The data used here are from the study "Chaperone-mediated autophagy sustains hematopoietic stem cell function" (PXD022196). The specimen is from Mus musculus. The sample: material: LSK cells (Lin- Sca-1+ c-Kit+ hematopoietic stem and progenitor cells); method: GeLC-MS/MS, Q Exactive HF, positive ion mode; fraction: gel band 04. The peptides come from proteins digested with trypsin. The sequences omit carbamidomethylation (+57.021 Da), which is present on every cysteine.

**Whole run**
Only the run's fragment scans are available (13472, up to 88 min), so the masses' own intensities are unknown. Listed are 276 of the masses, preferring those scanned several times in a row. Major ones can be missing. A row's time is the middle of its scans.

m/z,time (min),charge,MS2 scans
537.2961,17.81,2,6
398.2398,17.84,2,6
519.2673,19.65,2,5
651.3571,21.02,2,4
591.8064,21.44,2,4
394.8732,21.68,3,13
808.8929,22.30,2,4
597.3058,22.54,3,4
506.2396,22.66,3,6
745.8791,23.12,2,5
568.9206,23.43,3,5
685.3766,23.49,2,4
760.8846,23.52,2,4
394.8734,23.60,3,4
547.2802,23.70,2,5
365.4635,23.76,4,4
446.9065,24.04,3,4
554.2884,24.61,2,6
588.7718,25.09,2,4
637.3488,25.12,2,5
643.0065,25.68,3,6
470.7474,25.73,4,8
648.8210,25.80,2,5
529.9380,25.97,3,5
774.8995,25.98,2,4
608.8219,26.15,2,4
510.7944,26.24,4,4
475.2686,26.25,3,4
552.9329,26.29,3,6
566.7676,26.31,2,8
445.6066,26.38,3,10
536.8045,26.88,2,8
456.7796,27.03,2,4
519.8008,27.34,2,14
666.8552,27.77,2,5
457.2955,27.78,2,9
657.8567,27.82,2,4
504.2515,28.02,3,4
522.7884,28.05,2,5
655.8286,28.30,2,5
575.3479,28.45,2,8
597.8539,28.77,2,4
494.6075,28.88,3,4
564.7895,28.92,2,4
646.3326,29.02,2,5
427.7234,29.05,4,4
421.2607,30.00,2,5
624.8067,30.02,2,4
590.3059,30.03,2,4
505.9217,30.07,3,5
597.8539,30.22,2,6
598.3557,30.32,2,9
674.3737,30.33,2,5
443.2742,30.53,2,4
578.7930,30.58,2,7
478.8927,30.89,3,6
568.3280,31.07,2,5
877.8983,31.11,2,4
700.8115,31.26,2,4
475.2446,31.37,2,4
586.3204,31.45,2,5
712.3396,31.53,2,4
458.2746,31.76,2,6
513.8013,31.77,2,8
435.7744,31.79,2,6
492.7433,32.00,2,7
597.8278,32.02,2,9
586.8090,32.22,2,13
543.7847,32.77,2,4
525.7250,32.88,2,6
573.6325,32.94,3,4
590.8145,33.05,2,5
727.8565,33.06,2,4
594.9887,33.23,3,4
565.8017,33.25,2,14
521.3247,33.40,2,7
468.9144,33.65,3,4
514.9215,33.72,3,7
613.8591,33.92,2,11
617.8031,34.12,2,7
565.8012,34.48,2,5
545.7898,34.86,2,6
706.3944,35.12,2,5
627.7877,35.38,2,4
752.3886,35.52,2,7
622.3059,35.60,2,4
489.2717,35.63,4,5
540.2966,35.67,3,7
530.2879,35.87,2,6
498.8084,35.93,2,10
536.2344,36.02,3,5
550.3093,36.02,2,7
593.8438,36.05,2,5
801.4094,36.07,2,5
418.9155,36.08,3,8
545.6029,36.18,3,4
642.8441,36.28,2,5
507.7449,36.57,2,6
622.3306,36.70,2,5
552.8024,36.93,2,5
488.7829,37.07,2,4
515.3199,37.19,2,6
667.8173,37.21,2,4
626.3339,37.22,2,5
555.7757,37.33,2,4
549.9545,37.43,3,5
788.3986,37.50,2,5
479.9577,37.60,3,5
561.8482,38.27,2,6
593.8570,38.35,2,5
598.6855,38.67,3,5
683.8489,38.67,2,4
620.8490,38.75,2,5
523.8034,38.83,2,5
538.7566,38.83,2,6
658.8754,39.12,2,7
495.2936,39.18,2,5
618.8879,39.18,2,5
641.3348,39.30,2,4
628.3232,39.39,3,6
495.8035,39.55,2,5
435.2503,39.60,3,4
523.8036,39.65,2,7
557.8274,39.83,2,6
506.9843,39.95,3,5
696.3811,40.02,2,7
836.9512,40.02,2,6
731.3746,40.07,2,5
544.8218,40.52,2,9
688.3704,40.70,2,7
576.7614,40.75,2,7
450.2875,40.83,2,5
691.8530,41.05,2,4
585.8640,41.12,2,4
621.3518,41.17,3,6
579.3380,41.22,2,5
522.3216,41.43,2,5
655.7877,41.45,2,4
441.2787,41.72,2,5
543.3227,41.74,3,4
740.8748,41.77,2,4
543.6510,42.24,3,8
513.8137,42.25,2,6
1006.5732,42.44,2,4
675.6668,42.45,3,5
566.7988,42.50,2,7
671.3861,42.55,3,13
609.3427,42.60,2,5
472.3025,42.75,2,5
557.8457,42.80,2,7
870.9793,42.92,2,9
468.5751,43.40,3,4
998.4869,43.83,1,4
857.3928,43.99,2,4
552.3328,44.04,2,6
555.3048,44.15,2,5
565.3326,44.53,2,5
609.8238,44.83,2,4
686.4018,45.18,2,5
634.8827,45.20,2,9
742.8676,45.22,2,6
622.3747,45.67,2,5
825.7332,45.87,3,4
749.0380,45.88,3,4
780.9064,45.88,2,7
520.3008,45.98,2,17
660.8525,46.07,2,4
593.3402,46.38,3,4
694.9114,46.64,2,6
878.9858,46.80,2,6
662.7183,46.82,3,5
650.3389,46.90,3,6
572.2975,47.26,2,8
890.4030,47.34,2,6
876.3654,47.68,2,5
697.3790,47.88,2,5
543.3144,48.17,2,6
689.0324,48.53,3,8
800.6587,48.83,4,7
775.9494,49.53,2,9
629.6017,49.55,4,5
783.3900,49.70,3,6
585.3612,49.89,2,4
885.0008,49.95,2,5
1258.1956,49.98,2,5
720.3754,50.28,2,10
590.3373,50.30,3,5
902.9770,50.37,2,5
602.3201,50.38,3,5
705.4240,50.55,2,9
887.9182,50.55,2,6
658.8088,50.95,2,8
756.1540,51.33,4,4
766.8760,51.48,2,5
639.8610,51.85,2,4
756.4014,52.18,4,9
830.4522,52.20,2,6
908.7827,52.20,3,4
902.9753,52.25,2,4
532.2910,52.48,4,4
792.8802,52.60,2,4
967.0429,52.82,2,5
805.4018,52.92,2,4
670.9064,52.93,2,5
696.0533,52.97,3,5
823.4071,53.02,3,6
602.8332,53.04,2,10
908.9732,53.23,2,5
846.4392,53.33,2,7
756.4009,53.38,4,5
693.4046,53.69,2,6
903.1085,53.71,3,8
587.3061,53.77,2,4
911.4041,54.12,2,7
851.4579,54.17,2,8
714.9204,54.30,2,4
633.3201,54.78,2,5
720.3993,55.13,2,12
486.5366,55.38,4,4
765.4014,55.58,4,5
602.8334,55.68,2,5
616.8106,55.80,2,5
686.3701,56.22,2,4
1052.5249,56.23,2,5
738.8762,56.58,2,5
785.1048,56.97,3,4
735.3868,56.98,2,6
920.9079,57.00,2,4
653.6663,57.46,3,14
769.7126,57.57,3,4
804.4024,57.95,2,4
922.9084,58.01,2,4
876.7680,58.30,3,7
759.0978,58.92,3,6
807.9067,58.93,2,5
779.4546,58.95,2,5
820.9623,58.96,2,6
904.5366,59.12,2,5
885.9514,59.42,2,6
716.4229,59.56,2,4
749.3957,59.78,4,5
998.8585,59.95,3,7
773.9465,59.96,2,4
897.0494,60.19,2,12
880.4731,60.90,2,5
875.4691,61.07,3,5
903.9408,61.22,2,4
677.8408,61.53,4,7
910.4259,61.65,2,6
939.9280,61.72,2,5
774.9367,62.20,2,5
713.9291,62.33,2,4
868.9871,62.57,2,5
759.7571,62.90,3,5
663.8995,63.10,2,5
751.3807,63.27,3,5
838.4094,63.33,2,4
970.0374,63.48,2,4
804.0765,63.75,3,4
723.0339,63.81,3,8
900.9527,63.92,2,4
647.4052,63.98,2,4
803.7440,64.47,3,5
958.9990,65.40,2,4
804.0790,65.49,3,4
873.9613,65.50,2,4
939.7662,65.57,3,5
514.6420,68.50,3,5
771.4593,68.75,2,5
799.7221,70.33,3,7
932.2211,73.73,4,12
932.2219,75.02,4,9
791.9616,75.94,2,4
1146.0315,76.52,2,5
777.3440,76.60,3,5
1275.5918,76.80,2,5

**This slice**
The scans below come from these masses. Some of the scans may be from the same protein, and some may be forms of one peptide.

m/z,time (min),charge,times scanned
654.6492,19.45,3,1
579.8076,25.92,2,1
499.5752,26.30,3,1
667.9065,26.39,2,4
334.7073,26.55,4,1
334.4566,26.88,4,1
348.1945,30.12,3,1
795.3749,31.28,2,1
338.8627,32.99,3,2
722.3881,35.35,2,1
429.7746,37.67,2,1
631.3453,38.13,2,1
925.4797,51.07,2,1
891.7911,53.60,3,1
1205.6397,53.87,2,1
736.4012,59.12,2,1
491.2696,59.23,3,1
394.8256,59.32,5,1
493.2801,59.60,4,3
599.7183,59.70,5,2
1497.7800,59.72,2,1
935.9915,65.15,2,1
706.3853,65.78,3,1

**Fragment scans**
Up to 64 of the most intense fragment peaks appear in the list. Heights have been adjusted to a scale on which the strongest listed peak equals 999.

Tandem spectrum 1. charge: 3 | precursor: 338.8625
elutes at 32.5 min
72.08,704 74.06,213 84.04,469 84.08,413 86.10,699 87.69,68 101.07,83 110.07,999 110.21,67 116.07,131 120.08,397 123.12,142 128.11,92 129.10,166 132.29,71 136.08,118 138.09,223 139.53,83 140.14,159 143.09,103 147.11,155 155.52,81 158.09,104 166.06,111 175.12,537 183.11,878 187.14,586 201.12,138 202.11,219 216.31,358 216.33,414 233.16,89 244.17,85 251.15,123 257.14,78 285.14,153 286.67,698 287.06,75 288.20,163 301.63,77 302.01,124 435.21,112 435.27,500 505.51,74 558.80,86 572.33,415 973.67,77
Candidate: EVTLHFLR
Chance of being right: 0.98
Source protein: Tyrosine-protein phosphatase non-receptor type 7 (Ptpn7, Q8BUM3)
What each peak is: 72.08 = imm. V; 74.06 = imm. T; 84.04 = imm. E-H2O; 86.10 = imm. L/I; 110.07 = imm. H; 120.08 = imm. F; 158.09 = y1-NH3; 175.12 = y1; 201.12 = a2; 251.15 = int(LH); 257.14 = int(HF-CO); 285.14 = int(HF); 286.67 = y4++; 288.20 = y2; 435.27 = y3; 572.33 = y4

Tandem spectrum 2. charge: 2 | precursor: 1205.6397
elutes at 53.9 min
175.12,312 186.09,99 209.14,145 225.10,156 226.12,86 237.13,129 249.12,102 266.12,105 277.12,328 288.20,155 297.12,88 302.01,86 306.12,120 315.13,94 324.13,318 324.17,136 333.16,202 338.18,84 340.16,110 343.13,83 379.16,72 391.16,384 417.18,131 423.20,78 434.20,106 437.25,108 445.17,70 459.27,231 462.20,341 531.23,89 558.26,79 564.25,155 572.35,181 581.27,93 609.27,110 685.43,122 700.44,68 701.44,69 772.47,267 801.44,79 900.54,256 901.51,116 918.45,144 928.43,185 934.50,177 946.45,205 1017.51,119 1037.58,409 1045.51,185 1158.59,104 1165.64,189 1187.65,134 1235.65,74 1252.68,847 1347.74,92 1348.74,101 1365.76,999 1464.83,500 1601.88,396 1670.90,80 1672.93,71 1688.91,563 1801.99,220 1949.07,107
Candidate: FENAFLSHVISQHQSLLGNIR
Chance of being right: 0.99
Source protein: ATP synthase F(1) complex subunit alpha, mitochondrial (Atp5f1a, Q03265)
What each peak is: 175.12 = y1; 186.09 = int(NA); 209.14 = int(HV-CO); 225.10 = int(SH); 237.13 = int(HV); 249.12 = a2; 266.12 = int(QH); 277.12 = b2; 288.20 = y2; 297.12 = int(ENA-H2O); 315.13 = int(ENA); 324.17 = int(SHV); 333.16 = int(NAF); 338.18 = int(LSH); 391.16 = b3; 434.20 = a4; 437.25 = int(LSHV); 445.17 = b4-NH3; 459.27 = y4; 462.20 = b4; 572.35 = y5; 581.27 = a5; 609.27 = b5; 685.43 = y6; 772.47 = y7; 801.44 = y14++; 900.54 = y8; 901.51 = y16++; 918.45 = a8; 928.43 = b8-H2O; 946.45 = b8; 1017.51 = a9; 1037.58 = y9; 1045.51 = b9; 1158.59 = b10; 1165.64 = y10; 1235.65 = y11-NH3; 1252.68 = y11; 1347.74 = y12-H2O; 1348.74 = y12-NH3; 1365.76 = y12; 1464.83 = y13; 1601.88 = y14; 1670.90 = y15-H2O; 1688.91 = y15; 1801.99 = y16; 1949.07 = y17

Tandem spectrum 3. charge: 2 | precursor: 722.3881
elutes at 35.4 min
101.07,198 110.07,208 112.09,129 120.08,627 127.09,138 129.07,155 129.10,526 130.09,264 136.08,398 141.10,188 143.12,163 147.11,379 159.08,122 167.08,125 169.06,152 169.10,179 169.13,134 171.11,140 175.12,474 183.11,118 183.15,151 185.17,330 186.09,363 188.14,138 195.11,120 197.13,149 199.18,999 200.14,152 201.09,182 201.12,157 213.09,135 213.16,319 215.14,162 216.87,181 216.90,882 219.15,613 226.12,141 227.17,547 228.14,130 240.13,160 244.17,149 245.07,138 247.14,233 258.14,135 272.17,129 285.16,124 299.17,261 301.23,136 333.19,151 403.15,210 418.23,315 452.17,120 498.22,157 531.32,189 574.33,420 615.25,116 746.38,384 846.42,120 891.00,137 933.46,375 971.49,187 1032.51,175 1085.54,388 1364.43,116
Candidate: LLGQVSAEDLAAEK
Chance of being right: 0.99
Source protein: Biliverdin reductase A (Blvra, Q9CY64)
What each peak is: 101.07 = imm. Q; 129.10 = y1-H2O; 130.09 = y1-NH3; 147.11 = y1; 199.18 = a2; 227.17 = b2; 258.14 = y2-H2O; 285.16 = int(GQV); 299.17 = int(LGQ); 403.15 = int(SAED); 418.23 = y4; 531.32 = y5; 846.42 = y8; 933.46 = y9; 1032.51 = y10

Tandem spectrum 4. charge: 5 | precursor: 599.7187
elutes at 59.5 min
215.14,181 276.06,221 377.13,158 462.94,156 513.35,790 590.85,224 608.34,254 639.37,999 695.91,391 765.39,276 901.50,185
Candidate: DGSASGTTLLEALDCILPPTRPTDKPLR
Chance of being right: 0.60
Other candidates: something unlisted (0.40)
Source protein: Elongation factor 1-alpha 1 (Eef1a1, P10126), if the peptide is right
What each peak is: 215.14 = int(TL); 276.06 = int(DC); 513.35 = y4; 590.85 = y10++; 639.37 = y11++; 695.91 = y12++

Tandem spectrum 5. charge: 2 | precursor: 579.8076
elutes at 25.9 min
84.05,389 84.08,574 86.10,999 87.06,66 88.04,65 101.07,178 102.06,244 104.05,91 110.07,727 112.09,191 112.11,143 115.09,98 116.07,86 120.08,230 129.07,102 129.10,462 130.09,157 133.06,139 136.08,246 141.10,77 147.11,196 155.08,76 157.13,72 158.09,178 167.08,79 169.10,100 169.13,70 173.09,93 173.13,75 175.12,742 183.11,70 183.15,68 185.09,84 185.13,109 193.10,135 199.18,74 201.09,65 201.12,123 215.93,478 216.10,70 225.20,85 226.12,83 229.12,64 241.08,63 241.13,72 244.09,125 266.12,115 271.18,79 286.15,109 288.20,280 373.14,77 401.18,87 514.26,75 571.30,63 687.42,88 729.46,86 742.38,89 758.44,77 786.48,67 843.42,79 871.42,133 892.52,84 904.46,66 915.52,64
Candidate: REDLVEEIR
Chance of being right: 0.99
Source protein: Histidine--tRNA ligase, cytoplasmic (Hars1, Q61035)
What each peak is: 84.05 = imm. E-H2O; 86.10 = imm. L/I; 88.04 = imm. D; 102.06 = imm. E; 112.09 = imm. R-NH3; 158.09 = y1-NH3; 175.12 = y1; 271.18 = y2-NH3; 286.15 = b2; 288.20 = y2; 401.18 = b3; 514.26 = b4; 571.30 = prec-NH3++; 742.38 = b6; 758.44 = y6; 843.42 = a7; 871.42 = b7

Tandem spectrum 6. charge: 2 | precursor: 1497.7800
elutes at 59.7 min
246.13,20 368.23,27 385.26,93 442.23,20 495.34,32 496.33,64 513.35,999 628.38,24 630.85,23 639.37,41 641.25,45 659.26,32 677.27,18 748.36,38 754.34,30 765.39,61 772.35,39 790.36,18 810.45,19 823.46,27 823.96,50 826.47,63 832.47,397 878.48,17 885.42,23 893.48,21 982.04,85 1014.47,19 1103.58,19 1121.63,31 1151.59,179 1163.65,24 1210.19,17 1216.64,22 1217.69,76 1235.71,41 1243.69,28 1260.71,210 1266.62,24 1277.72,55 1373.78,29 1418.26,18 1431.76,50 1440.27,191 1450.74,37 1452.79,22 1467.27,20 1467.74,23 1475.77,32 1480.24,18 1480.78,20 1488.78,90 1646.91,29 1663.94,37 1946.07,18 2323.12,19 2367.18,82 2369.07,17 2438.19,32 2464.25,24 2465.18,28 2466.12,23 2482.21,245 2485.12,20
Candidate: DGSASGTTLLEALDCILPPTRPTDKPLR
Chance of being right: 0.90
Source protein: Elongation factor 1-alpha 1 (Eef1a1, P10126)
What each peak is: 368.23 = y3-NH3; 385.26 = y3; 442.23 = int(PTDK); 495.34 = y4-H2O; 496.33 = y4-NH3; 513.35 = y4; 628.38 = y5; 659.26 = b8-H2O; 677.27 = b8; 772.35 = b9-H2O; 790.36 = b9; 823.46 = y14-H2O++; 823.96 = y14-NH3++; 826.47 = y7; 832.47 = y14++; 885.42 = b10-H2O; 982.04 = y17++; 1014.47 = b11-H2O; 1163.65 = y10-NH3; 1210.19 = y21++; 1260.71 = y22++; 1277.72 = y11; 1373.78 = y12-NH3; 1431.76 = y27-NH3++; 1440.27 = y27++; 1488.78 = prec-H2O++; 1646.91 = y14-NH3; 1663.94 = y14; 1946.07 = y17-NH3; 2367.18 = b23; 2465.18 = b24-NH3; 2482.21 = b24

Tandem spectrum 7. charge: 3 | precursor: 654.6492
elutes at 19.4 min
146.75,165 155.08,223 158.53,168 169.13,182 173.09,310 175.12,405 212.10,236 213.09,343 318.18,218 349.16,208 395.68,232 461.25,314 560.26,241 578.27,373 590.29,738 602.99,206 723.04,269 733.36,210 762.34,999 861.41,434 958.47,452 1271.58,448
Candidate: LPNQTHPDTPVGDESQAR
Chance of being right: 0.90
Source protein: Serine--tRNA ligase, mitochondrial (Sars2, Q9JJL8)
What each peak is: 175.12 = y1; 212.10 = int(PN); 213.09 = int(PD); 461.25 = y4; 590.29 = y5; 762.34 = y7; 861.41 = y8; 958.47 = y9; 1271.58 = y12

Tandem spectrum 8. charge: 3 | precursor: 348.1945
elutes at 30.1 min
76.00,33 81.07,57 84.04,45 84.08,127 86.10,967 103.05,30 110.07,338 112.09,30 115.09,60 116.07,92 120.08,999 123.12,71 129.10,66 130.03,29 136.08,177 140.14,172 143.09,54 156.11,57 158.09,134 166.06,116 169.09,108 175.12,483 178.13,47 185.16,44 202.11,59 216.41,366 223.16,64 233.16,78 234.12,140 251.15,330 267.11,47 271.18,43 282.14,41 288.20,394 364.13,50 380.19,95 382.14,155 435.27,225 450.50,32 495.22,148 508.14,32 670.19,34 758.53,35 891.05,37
Candidate: LHEDIFLR
Chance of being right: 0.99
Source protein: Aminoacylase-1 (Acy1, Q99JW2)
What each peak is: 84.04 = imm. E-H2O; 86.10 = imm. L/I; 110.07 = imm. H; 112.09 = imm. R-NH3; 120.08 = imm. F; 158.09 = y1-NH3; 175.12 = y1; 223.16 = a2; 251.15 = b2; 267.11 = int(HE); 271.18 = y2-NH3; 288.20 = y2; 380.19 = b3; 382.14 = int(HED); 435.27 = y3; 495.22 = b4

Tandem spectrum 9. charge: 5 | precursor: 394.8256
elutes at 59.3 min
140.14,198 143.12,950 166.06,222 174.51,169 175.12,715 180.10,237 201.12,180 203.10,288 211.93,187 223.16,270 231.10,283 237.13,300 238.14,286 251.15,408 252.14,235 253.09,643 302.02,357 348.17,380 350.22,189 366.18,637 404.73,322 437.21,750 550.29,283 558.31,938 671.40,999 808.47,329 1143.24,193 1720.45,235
Candidate: GLALHDILTEVHLFVHR
Chance of being right: 0.90
Source protein: Replication factor C subunit 5 (Rfc5, Q9D0F6)
What each peak is: 143.12 = a2; 175.12 = y1; 350.22 = int(VHL); 366.18 = int(LHD); 404.73 = y6++; 437.21 = int(ALHD); 558.31 = y4; 671.40 = y5; 808.47 = y6

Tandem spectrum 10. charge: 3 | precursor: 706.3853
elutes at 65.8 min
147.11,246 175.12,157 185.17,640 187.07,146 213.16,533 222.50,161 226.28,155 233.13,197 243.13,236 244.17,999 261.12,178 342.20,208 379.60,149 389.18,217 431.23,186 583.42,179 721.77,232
Candidate: VLEMPYQGGELSMVILLPK
Chance of being right: 0.90
Source protein: Leukocyte elastase inhibitor A (Serpinb1a, Q9D154)
What each peak is: 147.11 = y1; 185.17 = a2; 187.07 = int(GE); 213.16 = b2; 233.13 = int(PY-CO); 243.13 = int(LE); 244.17 = y2; 261.12 = int(PY); 342.20 = b3; 389.18 = int(PYQ); 431.23 = int(LSMV); 583.42 = y5

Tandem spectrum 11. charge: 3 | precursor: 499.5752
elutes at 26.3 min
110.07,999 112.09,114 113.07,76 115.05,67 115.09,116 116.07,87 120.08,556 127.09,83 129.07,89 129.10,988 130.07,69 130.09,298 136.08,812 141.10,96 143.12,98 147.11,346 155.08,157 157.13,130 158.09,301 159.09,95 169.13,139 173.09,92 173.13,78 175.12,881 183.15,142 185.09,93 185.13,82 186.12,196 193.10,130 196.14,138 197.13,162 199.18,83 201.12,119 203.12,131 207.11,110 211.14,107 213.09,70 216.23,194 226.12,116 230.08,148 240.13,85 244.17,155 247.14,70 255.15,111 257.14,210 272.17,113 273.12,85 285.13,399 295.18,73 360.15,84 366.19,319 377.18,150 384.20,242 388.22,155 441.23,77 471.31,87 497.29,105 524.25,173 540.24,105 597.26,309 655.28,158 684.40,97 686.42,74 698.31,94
Candidate: HFVISNTTGYSDR
Chance of being right: 0.99
Source protein: Protein farnesyltransferase/geranylgeranyltransferase type-1 subunit alpha (Fnta, Q61239)
What each peak is: 110.07 = imm. H; 112.09 = imm. R-NH3; 120.08 = imm. F; 136.08 = imm. Y; 158.09 = y1-NH3; 173.13 = int(IS-CO); 175.12 = y1; 201.12 = int(IS); 247.14 = int(FV); 257.14 = a2; 273.12 = y2-NH3; 285.13 = b2; 360.15 = y3-NH3; 366.19 = b3-H2O; 377.18 = y3; 384.20 = b3; 497.29 = b4; 540.24 = y4; 597.26 = y5; 698.31 = y6

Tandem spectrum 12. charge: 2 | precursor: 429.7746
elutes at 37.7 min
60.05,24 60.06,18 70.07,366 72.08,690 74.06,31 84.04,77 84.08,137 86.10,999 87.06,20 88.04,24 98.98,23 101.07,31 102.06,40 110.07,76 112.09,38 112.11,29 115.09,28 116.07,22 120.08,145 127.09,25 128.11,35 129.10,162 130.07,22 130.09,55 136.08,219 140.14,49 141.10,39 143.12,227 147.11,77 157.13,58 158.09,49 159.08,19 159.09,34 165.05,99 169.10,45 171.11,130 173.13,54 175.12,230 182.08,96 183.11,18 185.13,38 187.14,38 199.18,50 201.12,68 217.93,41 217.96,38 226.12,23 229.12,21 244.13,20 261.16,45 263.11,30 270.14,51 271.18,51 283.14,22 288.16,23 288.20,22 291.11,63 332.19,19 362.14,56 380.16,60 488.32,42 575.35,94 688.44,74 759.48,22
Candidate: VALSSLLR
Chance of being right: 0.80
Other candidates: LGISSLIR (0.15)
Different peptides fit this precursor.
Source protein: Xyloside xylosyltransferase 1 (Xxylt1, Q3U4G3), if the peptide is right
What each peak is (top candidate): 60.05 = imm. S; 72.08 = imm. V; 86.10 = imm. L/I; 112.09 = imm. R-NH3; 143.12 = a2; 157.13 = int(AL-CO); 158.09 = y1-NH3; 171.11 = b2; 173.13 = int(LS-CO); 175.12 = y1; 183.11 = int(LS-H2O); 185.13 = int(AL); 201.12 = int(LS); 270.14 = int(LSS-H2O); 271.18 = y2-NH3; 288.16 = int(LSS); 288.20 = y2; 488.32 = y4; 575.35 = y5; 688.44 = y6; 759.48 = y7

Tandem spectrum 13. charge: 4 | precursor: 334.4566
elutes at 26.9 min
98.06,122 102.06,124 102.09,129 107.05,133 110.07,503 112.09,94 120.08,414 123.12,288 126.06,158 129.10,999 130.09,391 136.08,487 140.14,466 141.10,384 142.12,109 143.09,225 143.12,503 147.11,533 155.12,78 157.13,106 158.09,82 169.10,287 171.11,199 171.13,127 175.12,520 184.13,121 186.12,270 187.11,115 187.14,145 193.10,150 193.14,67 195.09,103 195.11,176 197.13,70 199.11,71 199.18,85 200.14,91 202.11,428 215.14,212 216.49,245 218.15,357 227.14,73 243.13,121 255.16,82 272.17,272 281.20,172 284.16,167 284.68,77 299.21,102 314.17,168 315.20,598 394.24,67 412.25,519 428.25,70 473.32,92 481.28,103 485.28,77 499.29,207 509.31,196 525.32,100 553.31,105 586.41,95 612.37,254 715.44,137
Candidate: GKLEAIITPPPAK
Chance of being right: 0.99
Source protein: Core histone macro-H2A.1 (Macroh2a1, Q9QZQ8)
What each peak is: 102.06 = imm. E; 129.10 = y1-H2O; 130.09 = y1-NH3; 141.10 = b3-H2O++; 147.11 = y1; 169.10 = b2-NH3; 186.12 = b2; 200.14 = y2-H2O; 218.15 = y2; 255.16 = y5++; 281.20 = b3-H2O; 299.21 = b3; 314.17 = int(LEA); 315.20 = y3; 412.25 = y4; 428.25 = b4; 481.28 = b5-H2O; 499.29 = b5; 509.31 = y5; 612.37 = b6

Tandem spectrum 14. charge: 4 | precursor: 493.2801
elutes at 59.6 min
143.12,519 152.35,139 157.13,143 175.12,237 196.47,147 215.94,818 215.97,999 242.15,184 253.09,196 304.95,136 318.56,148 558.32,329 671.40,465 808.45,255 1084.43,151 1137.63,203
Same neutral mass as scan 9, in a different charge state and at about the same time. The peaks in common include that scan's y1, y4 and y5.
Candidate: GLALHDILTEVHLFVHR
Chance of being right: 0.90
Source protein: Replication factor C subunit 5 (Rfc5, Q9D0F6)
What each peak is: 143.12 = a2; 175.12 = y1; 242.15 = b3; 253.09 = int(HD); 558.32 = y4; 671.40 = y5; 1137.63 = y9

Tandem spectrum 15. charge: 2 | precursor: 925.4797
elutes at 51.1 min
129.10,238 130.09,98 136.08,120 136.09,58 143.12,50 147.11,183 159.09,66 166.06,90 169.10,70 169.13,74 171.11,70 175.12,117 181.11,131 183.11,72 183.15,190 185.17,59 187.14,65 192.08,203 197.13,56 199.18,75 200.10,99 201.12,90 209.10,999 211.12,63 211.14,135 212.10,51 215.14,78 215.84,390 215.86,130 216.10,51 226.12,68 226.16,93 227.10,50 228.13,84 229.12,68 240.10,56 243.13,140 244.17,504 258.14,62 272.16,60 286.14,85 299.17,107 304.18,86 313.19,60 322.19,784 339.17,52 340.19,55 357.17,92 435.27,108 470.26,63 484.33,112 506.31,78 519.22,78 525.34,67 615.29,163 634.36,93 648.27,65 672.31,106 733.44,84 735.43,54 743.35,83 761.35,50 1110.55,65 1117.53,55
Candidate: AHLLAQVIENLECDPK
Chance of being right: 0.99
Source protein: m7GpppX diphosphatase (Dcps, Q9DAR7)
What each peak is: 129.10 = y1-H2O; 130.09 = y1-NH3; 147.11 = y1; 181.11 = a2; 200.10 = int(AQ); 209.10 = b2; 215.14 = int(IE-CO); 226.16 = y2-H2O; 228.13 = int(QV); 243.13 = int(IE); 244.17 = y2; 299.17 = int(AQV); 304.18 = b3-H2O; 313.19 = int(LAQ); 322.19 = b3; 339.17 = int(IEN-H2O); 357.17 = int(IEN); 435.27 = b4; 470.26 = int(QVIE); 506.31 = b5; 519.22 = y4; 634.36 = b6; 648.27 = y5; 733.44 = b7; 761.35 = y6

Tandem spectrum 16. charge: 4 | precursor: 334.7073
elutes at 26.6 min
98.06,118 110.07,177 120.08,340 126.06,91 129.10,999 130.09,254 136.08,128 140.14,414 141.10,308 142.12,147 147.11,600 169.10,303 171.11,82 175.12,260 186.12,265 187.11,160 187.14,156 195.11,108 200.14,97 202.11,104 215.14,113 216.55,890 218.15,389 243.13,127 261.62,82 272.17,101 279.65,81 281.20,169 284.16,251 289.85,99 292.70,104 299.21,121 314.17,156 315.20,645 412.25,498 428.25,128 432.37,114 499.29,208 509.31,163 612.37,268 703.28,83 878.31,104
Candidate: GKLEAIITPPPAK as its M+1 isotope
Chance of being right: 0.99
Source protein: Core histone macro-H2A.1 (Macroh2a1, Q9QZQ8)
What each peak is: 129.10 = y1-H2O; 130.09 = y1-NH3; 141.10 = b3-H2O++; 147.11 = y1; 169.10 = b2-NH3; 186.12 = b2; 187.14 = int(IT-CO); 195.11 = int(PP); 200.14 = y2-H2O; 215.14 = int(IT); 218.15 = y2; 243.13 = int(LE); 281.20 = b3-H2O; 299.21 = b3; 314.17 = int(LEA); 315.20 = y3; 412.25 = y4; 428.25 = b4; 499.29 = b5; 509.31 = y5; 612.37 = b6

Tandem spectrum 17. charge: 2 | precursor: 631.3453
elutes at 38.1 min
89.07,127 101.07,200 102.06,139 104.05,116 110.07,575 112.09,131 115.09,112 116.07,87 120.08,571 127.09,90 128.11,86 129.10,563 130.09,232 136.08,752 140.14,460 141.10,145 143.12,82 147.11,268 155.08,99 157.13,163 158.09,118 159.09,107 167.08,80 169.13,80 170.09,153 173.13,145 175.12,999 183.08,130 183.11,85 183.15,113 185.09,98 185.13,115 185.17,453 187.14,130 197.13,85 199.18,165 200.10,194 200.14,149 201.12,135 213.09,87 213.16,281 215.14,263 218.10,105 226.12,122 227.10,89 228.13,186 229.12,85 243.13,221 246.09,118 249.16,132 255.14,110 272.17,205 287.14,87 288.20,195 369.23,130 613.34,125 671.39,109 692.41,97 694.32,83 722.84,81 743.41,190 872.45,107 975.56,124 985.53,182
Candidate: AQSPSVIQYLR
Chance of being right: 0.90
Source protein: WD repeat- and FYVE domain-containing protein 4 (Wdfy4, E9Q2M9)
What each peak is: 101.07 = imm. Q; 112.09 = imm. R-NH3; 136.08 = imm. Y; 158.09 = y1-NH3; 175.12 = y1; 183.08 = b2-NH3; 200.10 = b2; 287.14 = b3; 288.20 = y2; 692.41 = y5; 975.56 = y8

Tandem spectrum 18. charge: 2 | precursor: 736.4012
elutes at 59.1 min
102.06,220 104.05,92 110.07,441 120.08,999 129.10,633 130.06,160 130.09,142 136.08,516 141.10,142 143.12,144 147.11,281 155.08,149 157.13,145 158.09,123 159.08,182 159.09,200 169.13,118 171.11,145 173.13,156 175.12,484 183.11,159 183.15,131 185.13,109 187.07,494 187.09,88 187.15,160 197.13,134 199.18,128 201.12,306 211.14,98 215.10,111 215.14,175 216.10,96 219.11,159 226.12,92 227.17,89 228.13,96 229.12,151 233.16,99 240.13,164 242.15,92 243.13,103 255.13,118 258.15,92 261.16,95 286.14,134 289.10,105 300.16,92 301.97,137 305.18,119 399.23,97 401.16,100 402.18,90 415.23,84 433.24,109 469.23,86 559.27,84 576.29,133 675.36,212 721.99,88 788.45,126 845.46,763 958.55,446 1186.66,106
Candidate: GEVDILGIVCQLR
Chance of being right: 0.99
Source protein: Tyrosine-protein phosphatase non-receptor type 7 (Ptpn7, Q8BUM3)
What each peak is: 102.06 = imm. E; 158.09 = y1-NH3; 159.08 = a2; 175.12 = y1; 187.07 = b2; 258.15 = a3; 286.14 = b3; 399.23 = int(DILG); 401.16 = b4; 402.18 = int(CQL); 559.27 = y4-NH3; 576.29 = y4; 675.36 = y5; 788.45 = y6; 845.46 = y7; 958.55 = y8; 1186.66 = y10

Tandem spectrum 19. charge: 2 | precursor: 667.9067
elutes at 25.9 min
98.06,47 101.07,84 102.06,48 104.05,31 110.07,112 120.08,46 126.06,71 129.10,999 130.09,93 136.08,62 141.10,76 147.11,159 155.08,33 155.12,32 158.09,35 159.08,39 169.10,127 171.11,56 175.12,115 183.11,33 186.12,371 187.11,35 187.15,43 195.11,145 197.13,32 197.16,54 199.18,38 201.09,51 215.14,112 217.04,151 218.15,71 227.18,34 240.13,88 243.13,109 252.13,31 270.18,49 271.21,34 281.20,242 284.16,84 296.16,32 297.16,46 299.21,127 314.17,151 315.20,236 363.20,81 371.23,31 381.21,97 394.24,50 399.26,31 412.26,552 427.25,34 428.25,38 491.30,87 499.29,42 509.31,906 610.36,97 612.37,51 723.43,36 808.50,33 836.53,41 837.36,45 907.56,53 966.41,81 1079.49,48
The same neutral mass as scan 13, in a different charge state. The peaks in common include that scan's b4, b5, b6, y1, y2, y3, y4 and y5.
Candidate: GKLEAIITPPPAK
Chance of being right: 0.99
Source protein: Core histone macro-H2A.1 (Macroh2a1, Q9QZQ8)
What each peak is: 102.06 = imm. E; 129.10 = y1-H2O; 130.09 = y1-NH3; 147.11 = y1; 169.10 = b2-NH3; 186.12 = b2; 187.15 = int(IT-CO); 195.11 = int(PP); 197.13 = int(IT-H2O); 199.18 = int(II-CO); 201.09 = int(EA); 215.14 = int(IT); 218.15 = y2; 227.18 = int(II); 243.13 = int(LE); 271.21 = a3; 281.20 = b3-H2O; 296.16 = int(TPP); 299.21 = b3; 314.17 = int(LEA); 315.20 = y3; 363.20 = int(PPPA); 371.23 = int(KLE); 394.24 = y4-H2O; 399.26 = int(AIIT); 412.26 = y4; 427.25 = int(LEAI); 428.25 = b4; 499.29 = b5; 509.31 = y5; 610.36 = y6; 612.37 = b6; 723.43 = y7; 808.50 = b8-H2O; 836.53 = y8; 907.56 = y9

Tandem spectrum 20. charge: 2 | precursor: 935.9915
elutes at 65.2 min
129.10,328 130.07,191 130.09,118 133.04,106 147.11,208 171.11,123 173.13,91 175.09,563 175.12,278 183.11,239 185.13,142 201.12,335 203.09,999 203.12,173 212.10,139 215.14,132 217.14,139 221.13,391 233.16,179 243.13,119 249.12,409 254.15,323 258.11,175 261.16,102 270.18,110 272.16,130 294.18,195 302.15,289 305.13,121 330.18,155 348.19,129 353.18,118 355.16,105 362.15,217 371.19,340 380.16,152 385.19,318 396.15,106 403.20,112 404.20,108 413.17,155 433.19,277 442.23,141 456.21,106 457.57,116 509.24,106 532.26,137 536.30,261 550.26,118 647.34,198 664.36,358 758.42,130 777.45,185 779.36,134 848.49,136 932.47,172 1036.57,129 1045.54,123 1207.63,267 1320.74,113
Candidate: unknown

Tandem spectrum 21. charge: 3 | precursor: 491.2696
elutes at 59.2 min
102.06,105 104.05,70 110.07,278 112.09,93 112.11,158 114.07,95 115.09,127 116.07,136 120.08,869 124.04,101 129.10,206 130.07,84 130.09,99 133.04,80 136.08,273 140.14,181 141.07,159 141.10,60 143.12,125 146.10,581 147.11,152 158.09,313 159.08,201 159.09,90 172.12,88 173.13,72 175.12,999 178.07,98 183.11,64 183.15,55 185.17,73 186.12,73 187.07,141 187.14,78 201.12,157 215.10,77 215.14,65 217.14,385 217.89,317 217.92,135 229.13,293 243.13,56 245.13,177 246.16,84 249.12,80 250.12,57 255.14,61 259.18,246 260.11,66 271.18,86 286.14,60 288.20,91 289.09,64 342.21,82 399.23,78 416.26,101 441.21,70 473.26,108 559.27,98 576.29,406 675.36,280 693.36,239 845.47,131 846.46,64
Same neutral mass as scan 18, at another charge and at about the same time. The peaks in common include that scan's b2, b3, y1, y4, y5 and y7.
Candidate: GEVDILGIVCQLR
Chance of being right: 0.99
Source protein: Tyrosine-protein phosphatase non-receptor type 7 (Ptpn7, Q8BUM3)
What each peak is: 102.06 = imm. E; 112.09 = imm. R-NH3; 133.04 = imm. C(cam); 158.09 = y1-NH3; 159.08 = a2; 175.12 = y1; 187.07 = b2; 271.18 = y2-NH3; 286.14 = b3; 288.20 = y2; 399.23 = y3-NH3; 416.26 = y3; 559.27 = y4-NH3; 576.29 = y4; 675.36 = y5; 845.47 = y7

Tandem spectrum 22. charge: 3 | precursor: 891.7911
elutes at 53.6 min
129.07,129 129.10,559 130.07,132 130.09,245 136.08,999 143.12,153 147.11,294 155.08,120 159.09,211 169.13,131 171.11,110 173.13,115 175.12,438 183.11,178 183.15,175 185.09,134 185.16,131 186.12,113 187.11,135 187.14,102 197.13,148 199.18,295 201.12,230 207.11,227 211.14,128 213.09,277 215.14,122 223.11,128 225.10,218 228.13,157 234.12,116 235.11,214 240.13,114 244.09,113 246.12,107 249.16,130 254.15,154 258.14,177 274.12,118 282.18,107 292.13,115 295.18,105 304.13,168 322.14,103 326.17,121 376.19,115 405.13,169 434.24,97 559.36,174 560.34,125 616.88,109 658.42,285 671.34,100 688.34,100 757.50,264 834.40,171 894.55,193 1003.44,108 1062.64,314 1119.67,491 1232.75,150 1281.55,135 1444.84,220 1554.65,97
Candidate: VSFSYAGLSSDDPDLGPAHVVTVIAR
Chance of being right: 0.90
Source protein: Transmembrane protein 43 (Tmem43, Q9DBS1)
What each peak is: 136.08 = imm. Y; 175.12 = y1; 187.11 = b2; 240.13 = int(GLS-H2O); 258.14 = int(GLS); 292.13 = int(YAG); 304.13 = int(SFS-H2O); 322.14 = int(SFS); 326.17 = int(PDL); 405.13 = int(SSDD); 559.36 = y5; 560.34 = y11++; 616.88 = y12++; 658.42 = y6; 757.50 = y7; 894.55 = y8; 1062.64 = y10; 1119.67 = y11; 1232.75 = y12; 1444.84 = y14

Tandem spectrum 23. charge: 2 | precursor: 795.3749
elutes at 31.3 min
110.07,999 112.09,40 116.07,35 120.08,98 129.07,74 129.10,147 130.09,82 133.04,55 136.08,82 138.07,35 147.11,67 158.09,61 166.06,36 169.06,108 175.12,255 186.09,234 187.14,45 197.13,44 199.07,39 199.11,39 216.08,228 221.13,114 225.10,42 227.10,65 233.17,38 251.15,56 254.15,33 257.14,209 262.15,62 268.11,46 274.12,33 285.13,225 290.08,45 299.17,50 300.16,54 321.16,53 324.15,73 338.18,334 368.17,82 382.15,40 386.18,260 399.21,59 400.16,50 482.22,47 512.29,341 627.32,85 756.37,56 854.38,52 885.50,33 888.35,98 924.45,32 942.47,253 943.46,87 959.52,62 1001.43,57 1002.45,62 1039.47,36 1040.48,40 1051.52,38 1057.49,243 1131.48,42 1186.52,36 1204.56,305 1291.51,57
Candidate: TFHFDSVEDIHSR
Chance of being right: 0.99
Source protein: Leukocyte elastase inhibitor A (Serpinb1a, Q9D154)
What each peak is: 110.07 = imm. H; 112.09 = imm. R-NH3; 120.08 = imm. F; 158.09 = y1-NH3; 175.12 = y1; 221.13 = a2; 225.10 = int(HS); 251.15 = int(IH); 257.14 = int(FH-CO); 262.15 = y2; 285.13 = int(FH); 338.18 = int(IHS); 368.17 = b3-H2O; 386.18 = b3; 399.21 = y3; 400.16 = int(HFD); 482.22 = b8++; 512.29 = y4; 627.32 = y5; 756.37 = y6; 924.45 = y8-H2O; 942.47 = y8; 1040.48 = y9-NH3; 1057.49 = y9; 1204.56 = y10

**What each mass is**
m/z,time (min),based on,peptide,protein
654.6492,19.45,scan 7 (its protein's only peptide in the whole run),LPNQTHPDTPVGDESQAR,Sars2 (rests on one peptide)
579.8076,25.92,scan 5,REDLVEEIR,Hars1
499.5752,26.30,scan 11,HFVISNTTGYSDR,Fnta
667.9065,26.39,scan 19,GKLEAIITPPPAK,Macroh2a1
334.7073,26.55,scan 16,GKLEAIITPPPAK as its M+1 isotope,Macroh2a1
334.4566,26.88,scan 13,GKLEAIITPPPAK,Macroh2a1
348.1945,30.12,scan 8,LHEDIFLR,Acy1
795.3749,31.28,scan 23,TFHFDSVEDIHSR,Serpinb1a
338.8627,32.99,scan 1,EVTLHFLR,Ptpn7
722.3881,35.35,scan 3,LLGQVSAEDLAAEK,Blvra
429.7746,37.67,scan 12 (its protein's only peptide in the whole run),VALSSLLR (uncertain),"Xxylt1, if the peptide is right (rests on one peptide)"
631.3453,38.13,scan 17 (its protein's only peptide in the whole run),AQSPSVIQYLR,Wdfy4 (rests on one peptide)
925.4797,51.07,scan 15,AHLLAQVIENLECDPK,Dcps
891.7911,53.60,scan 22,VSFSYAGLSSDDPDLGPAHVVTVIAR,Tmem43
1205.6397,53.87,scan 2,FENAFLSHVISQHQSLLGNIR,Atp5f1a
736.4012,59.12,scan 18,GEVDILGIVCQLR,Ptpn7
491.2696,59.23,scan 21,GEVDILGIVCQLR,Ptpn7
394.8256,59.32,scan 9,GLALHDILTEVHLFVHR,Rfc5
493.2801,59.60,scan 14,GLALHDILTEVHLFVHR,Rfc5
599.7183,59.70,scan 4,DGSASGTTLLEALDCILPPTRPTDKPLR (uncertain),"Eef1a1, if the peptide is right"
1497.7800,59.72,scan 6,DGSASGTTLLEALDCILPPTRPTDKPLR,Eef1a1
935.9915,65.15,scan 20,unlabelled,-
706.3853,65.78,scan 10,VLEMPYQGGELSMVILLPK,Serpinb1a

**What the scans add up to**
- Scans 1, 18 and 21: 2 peptides of Tyrosine-protein phosphatase non-receptor type 7 (Ptpn7, Q8BUM3). These scans cover residues 69-76 and 314-326 of its 359 residues.
- Scans 10 and 23: 2 peptides of Leukocyte elastase inhibitor A (Serpinb1a, Q9D154). These scans cover residues 57-69 and 216-234 of its 379 residues.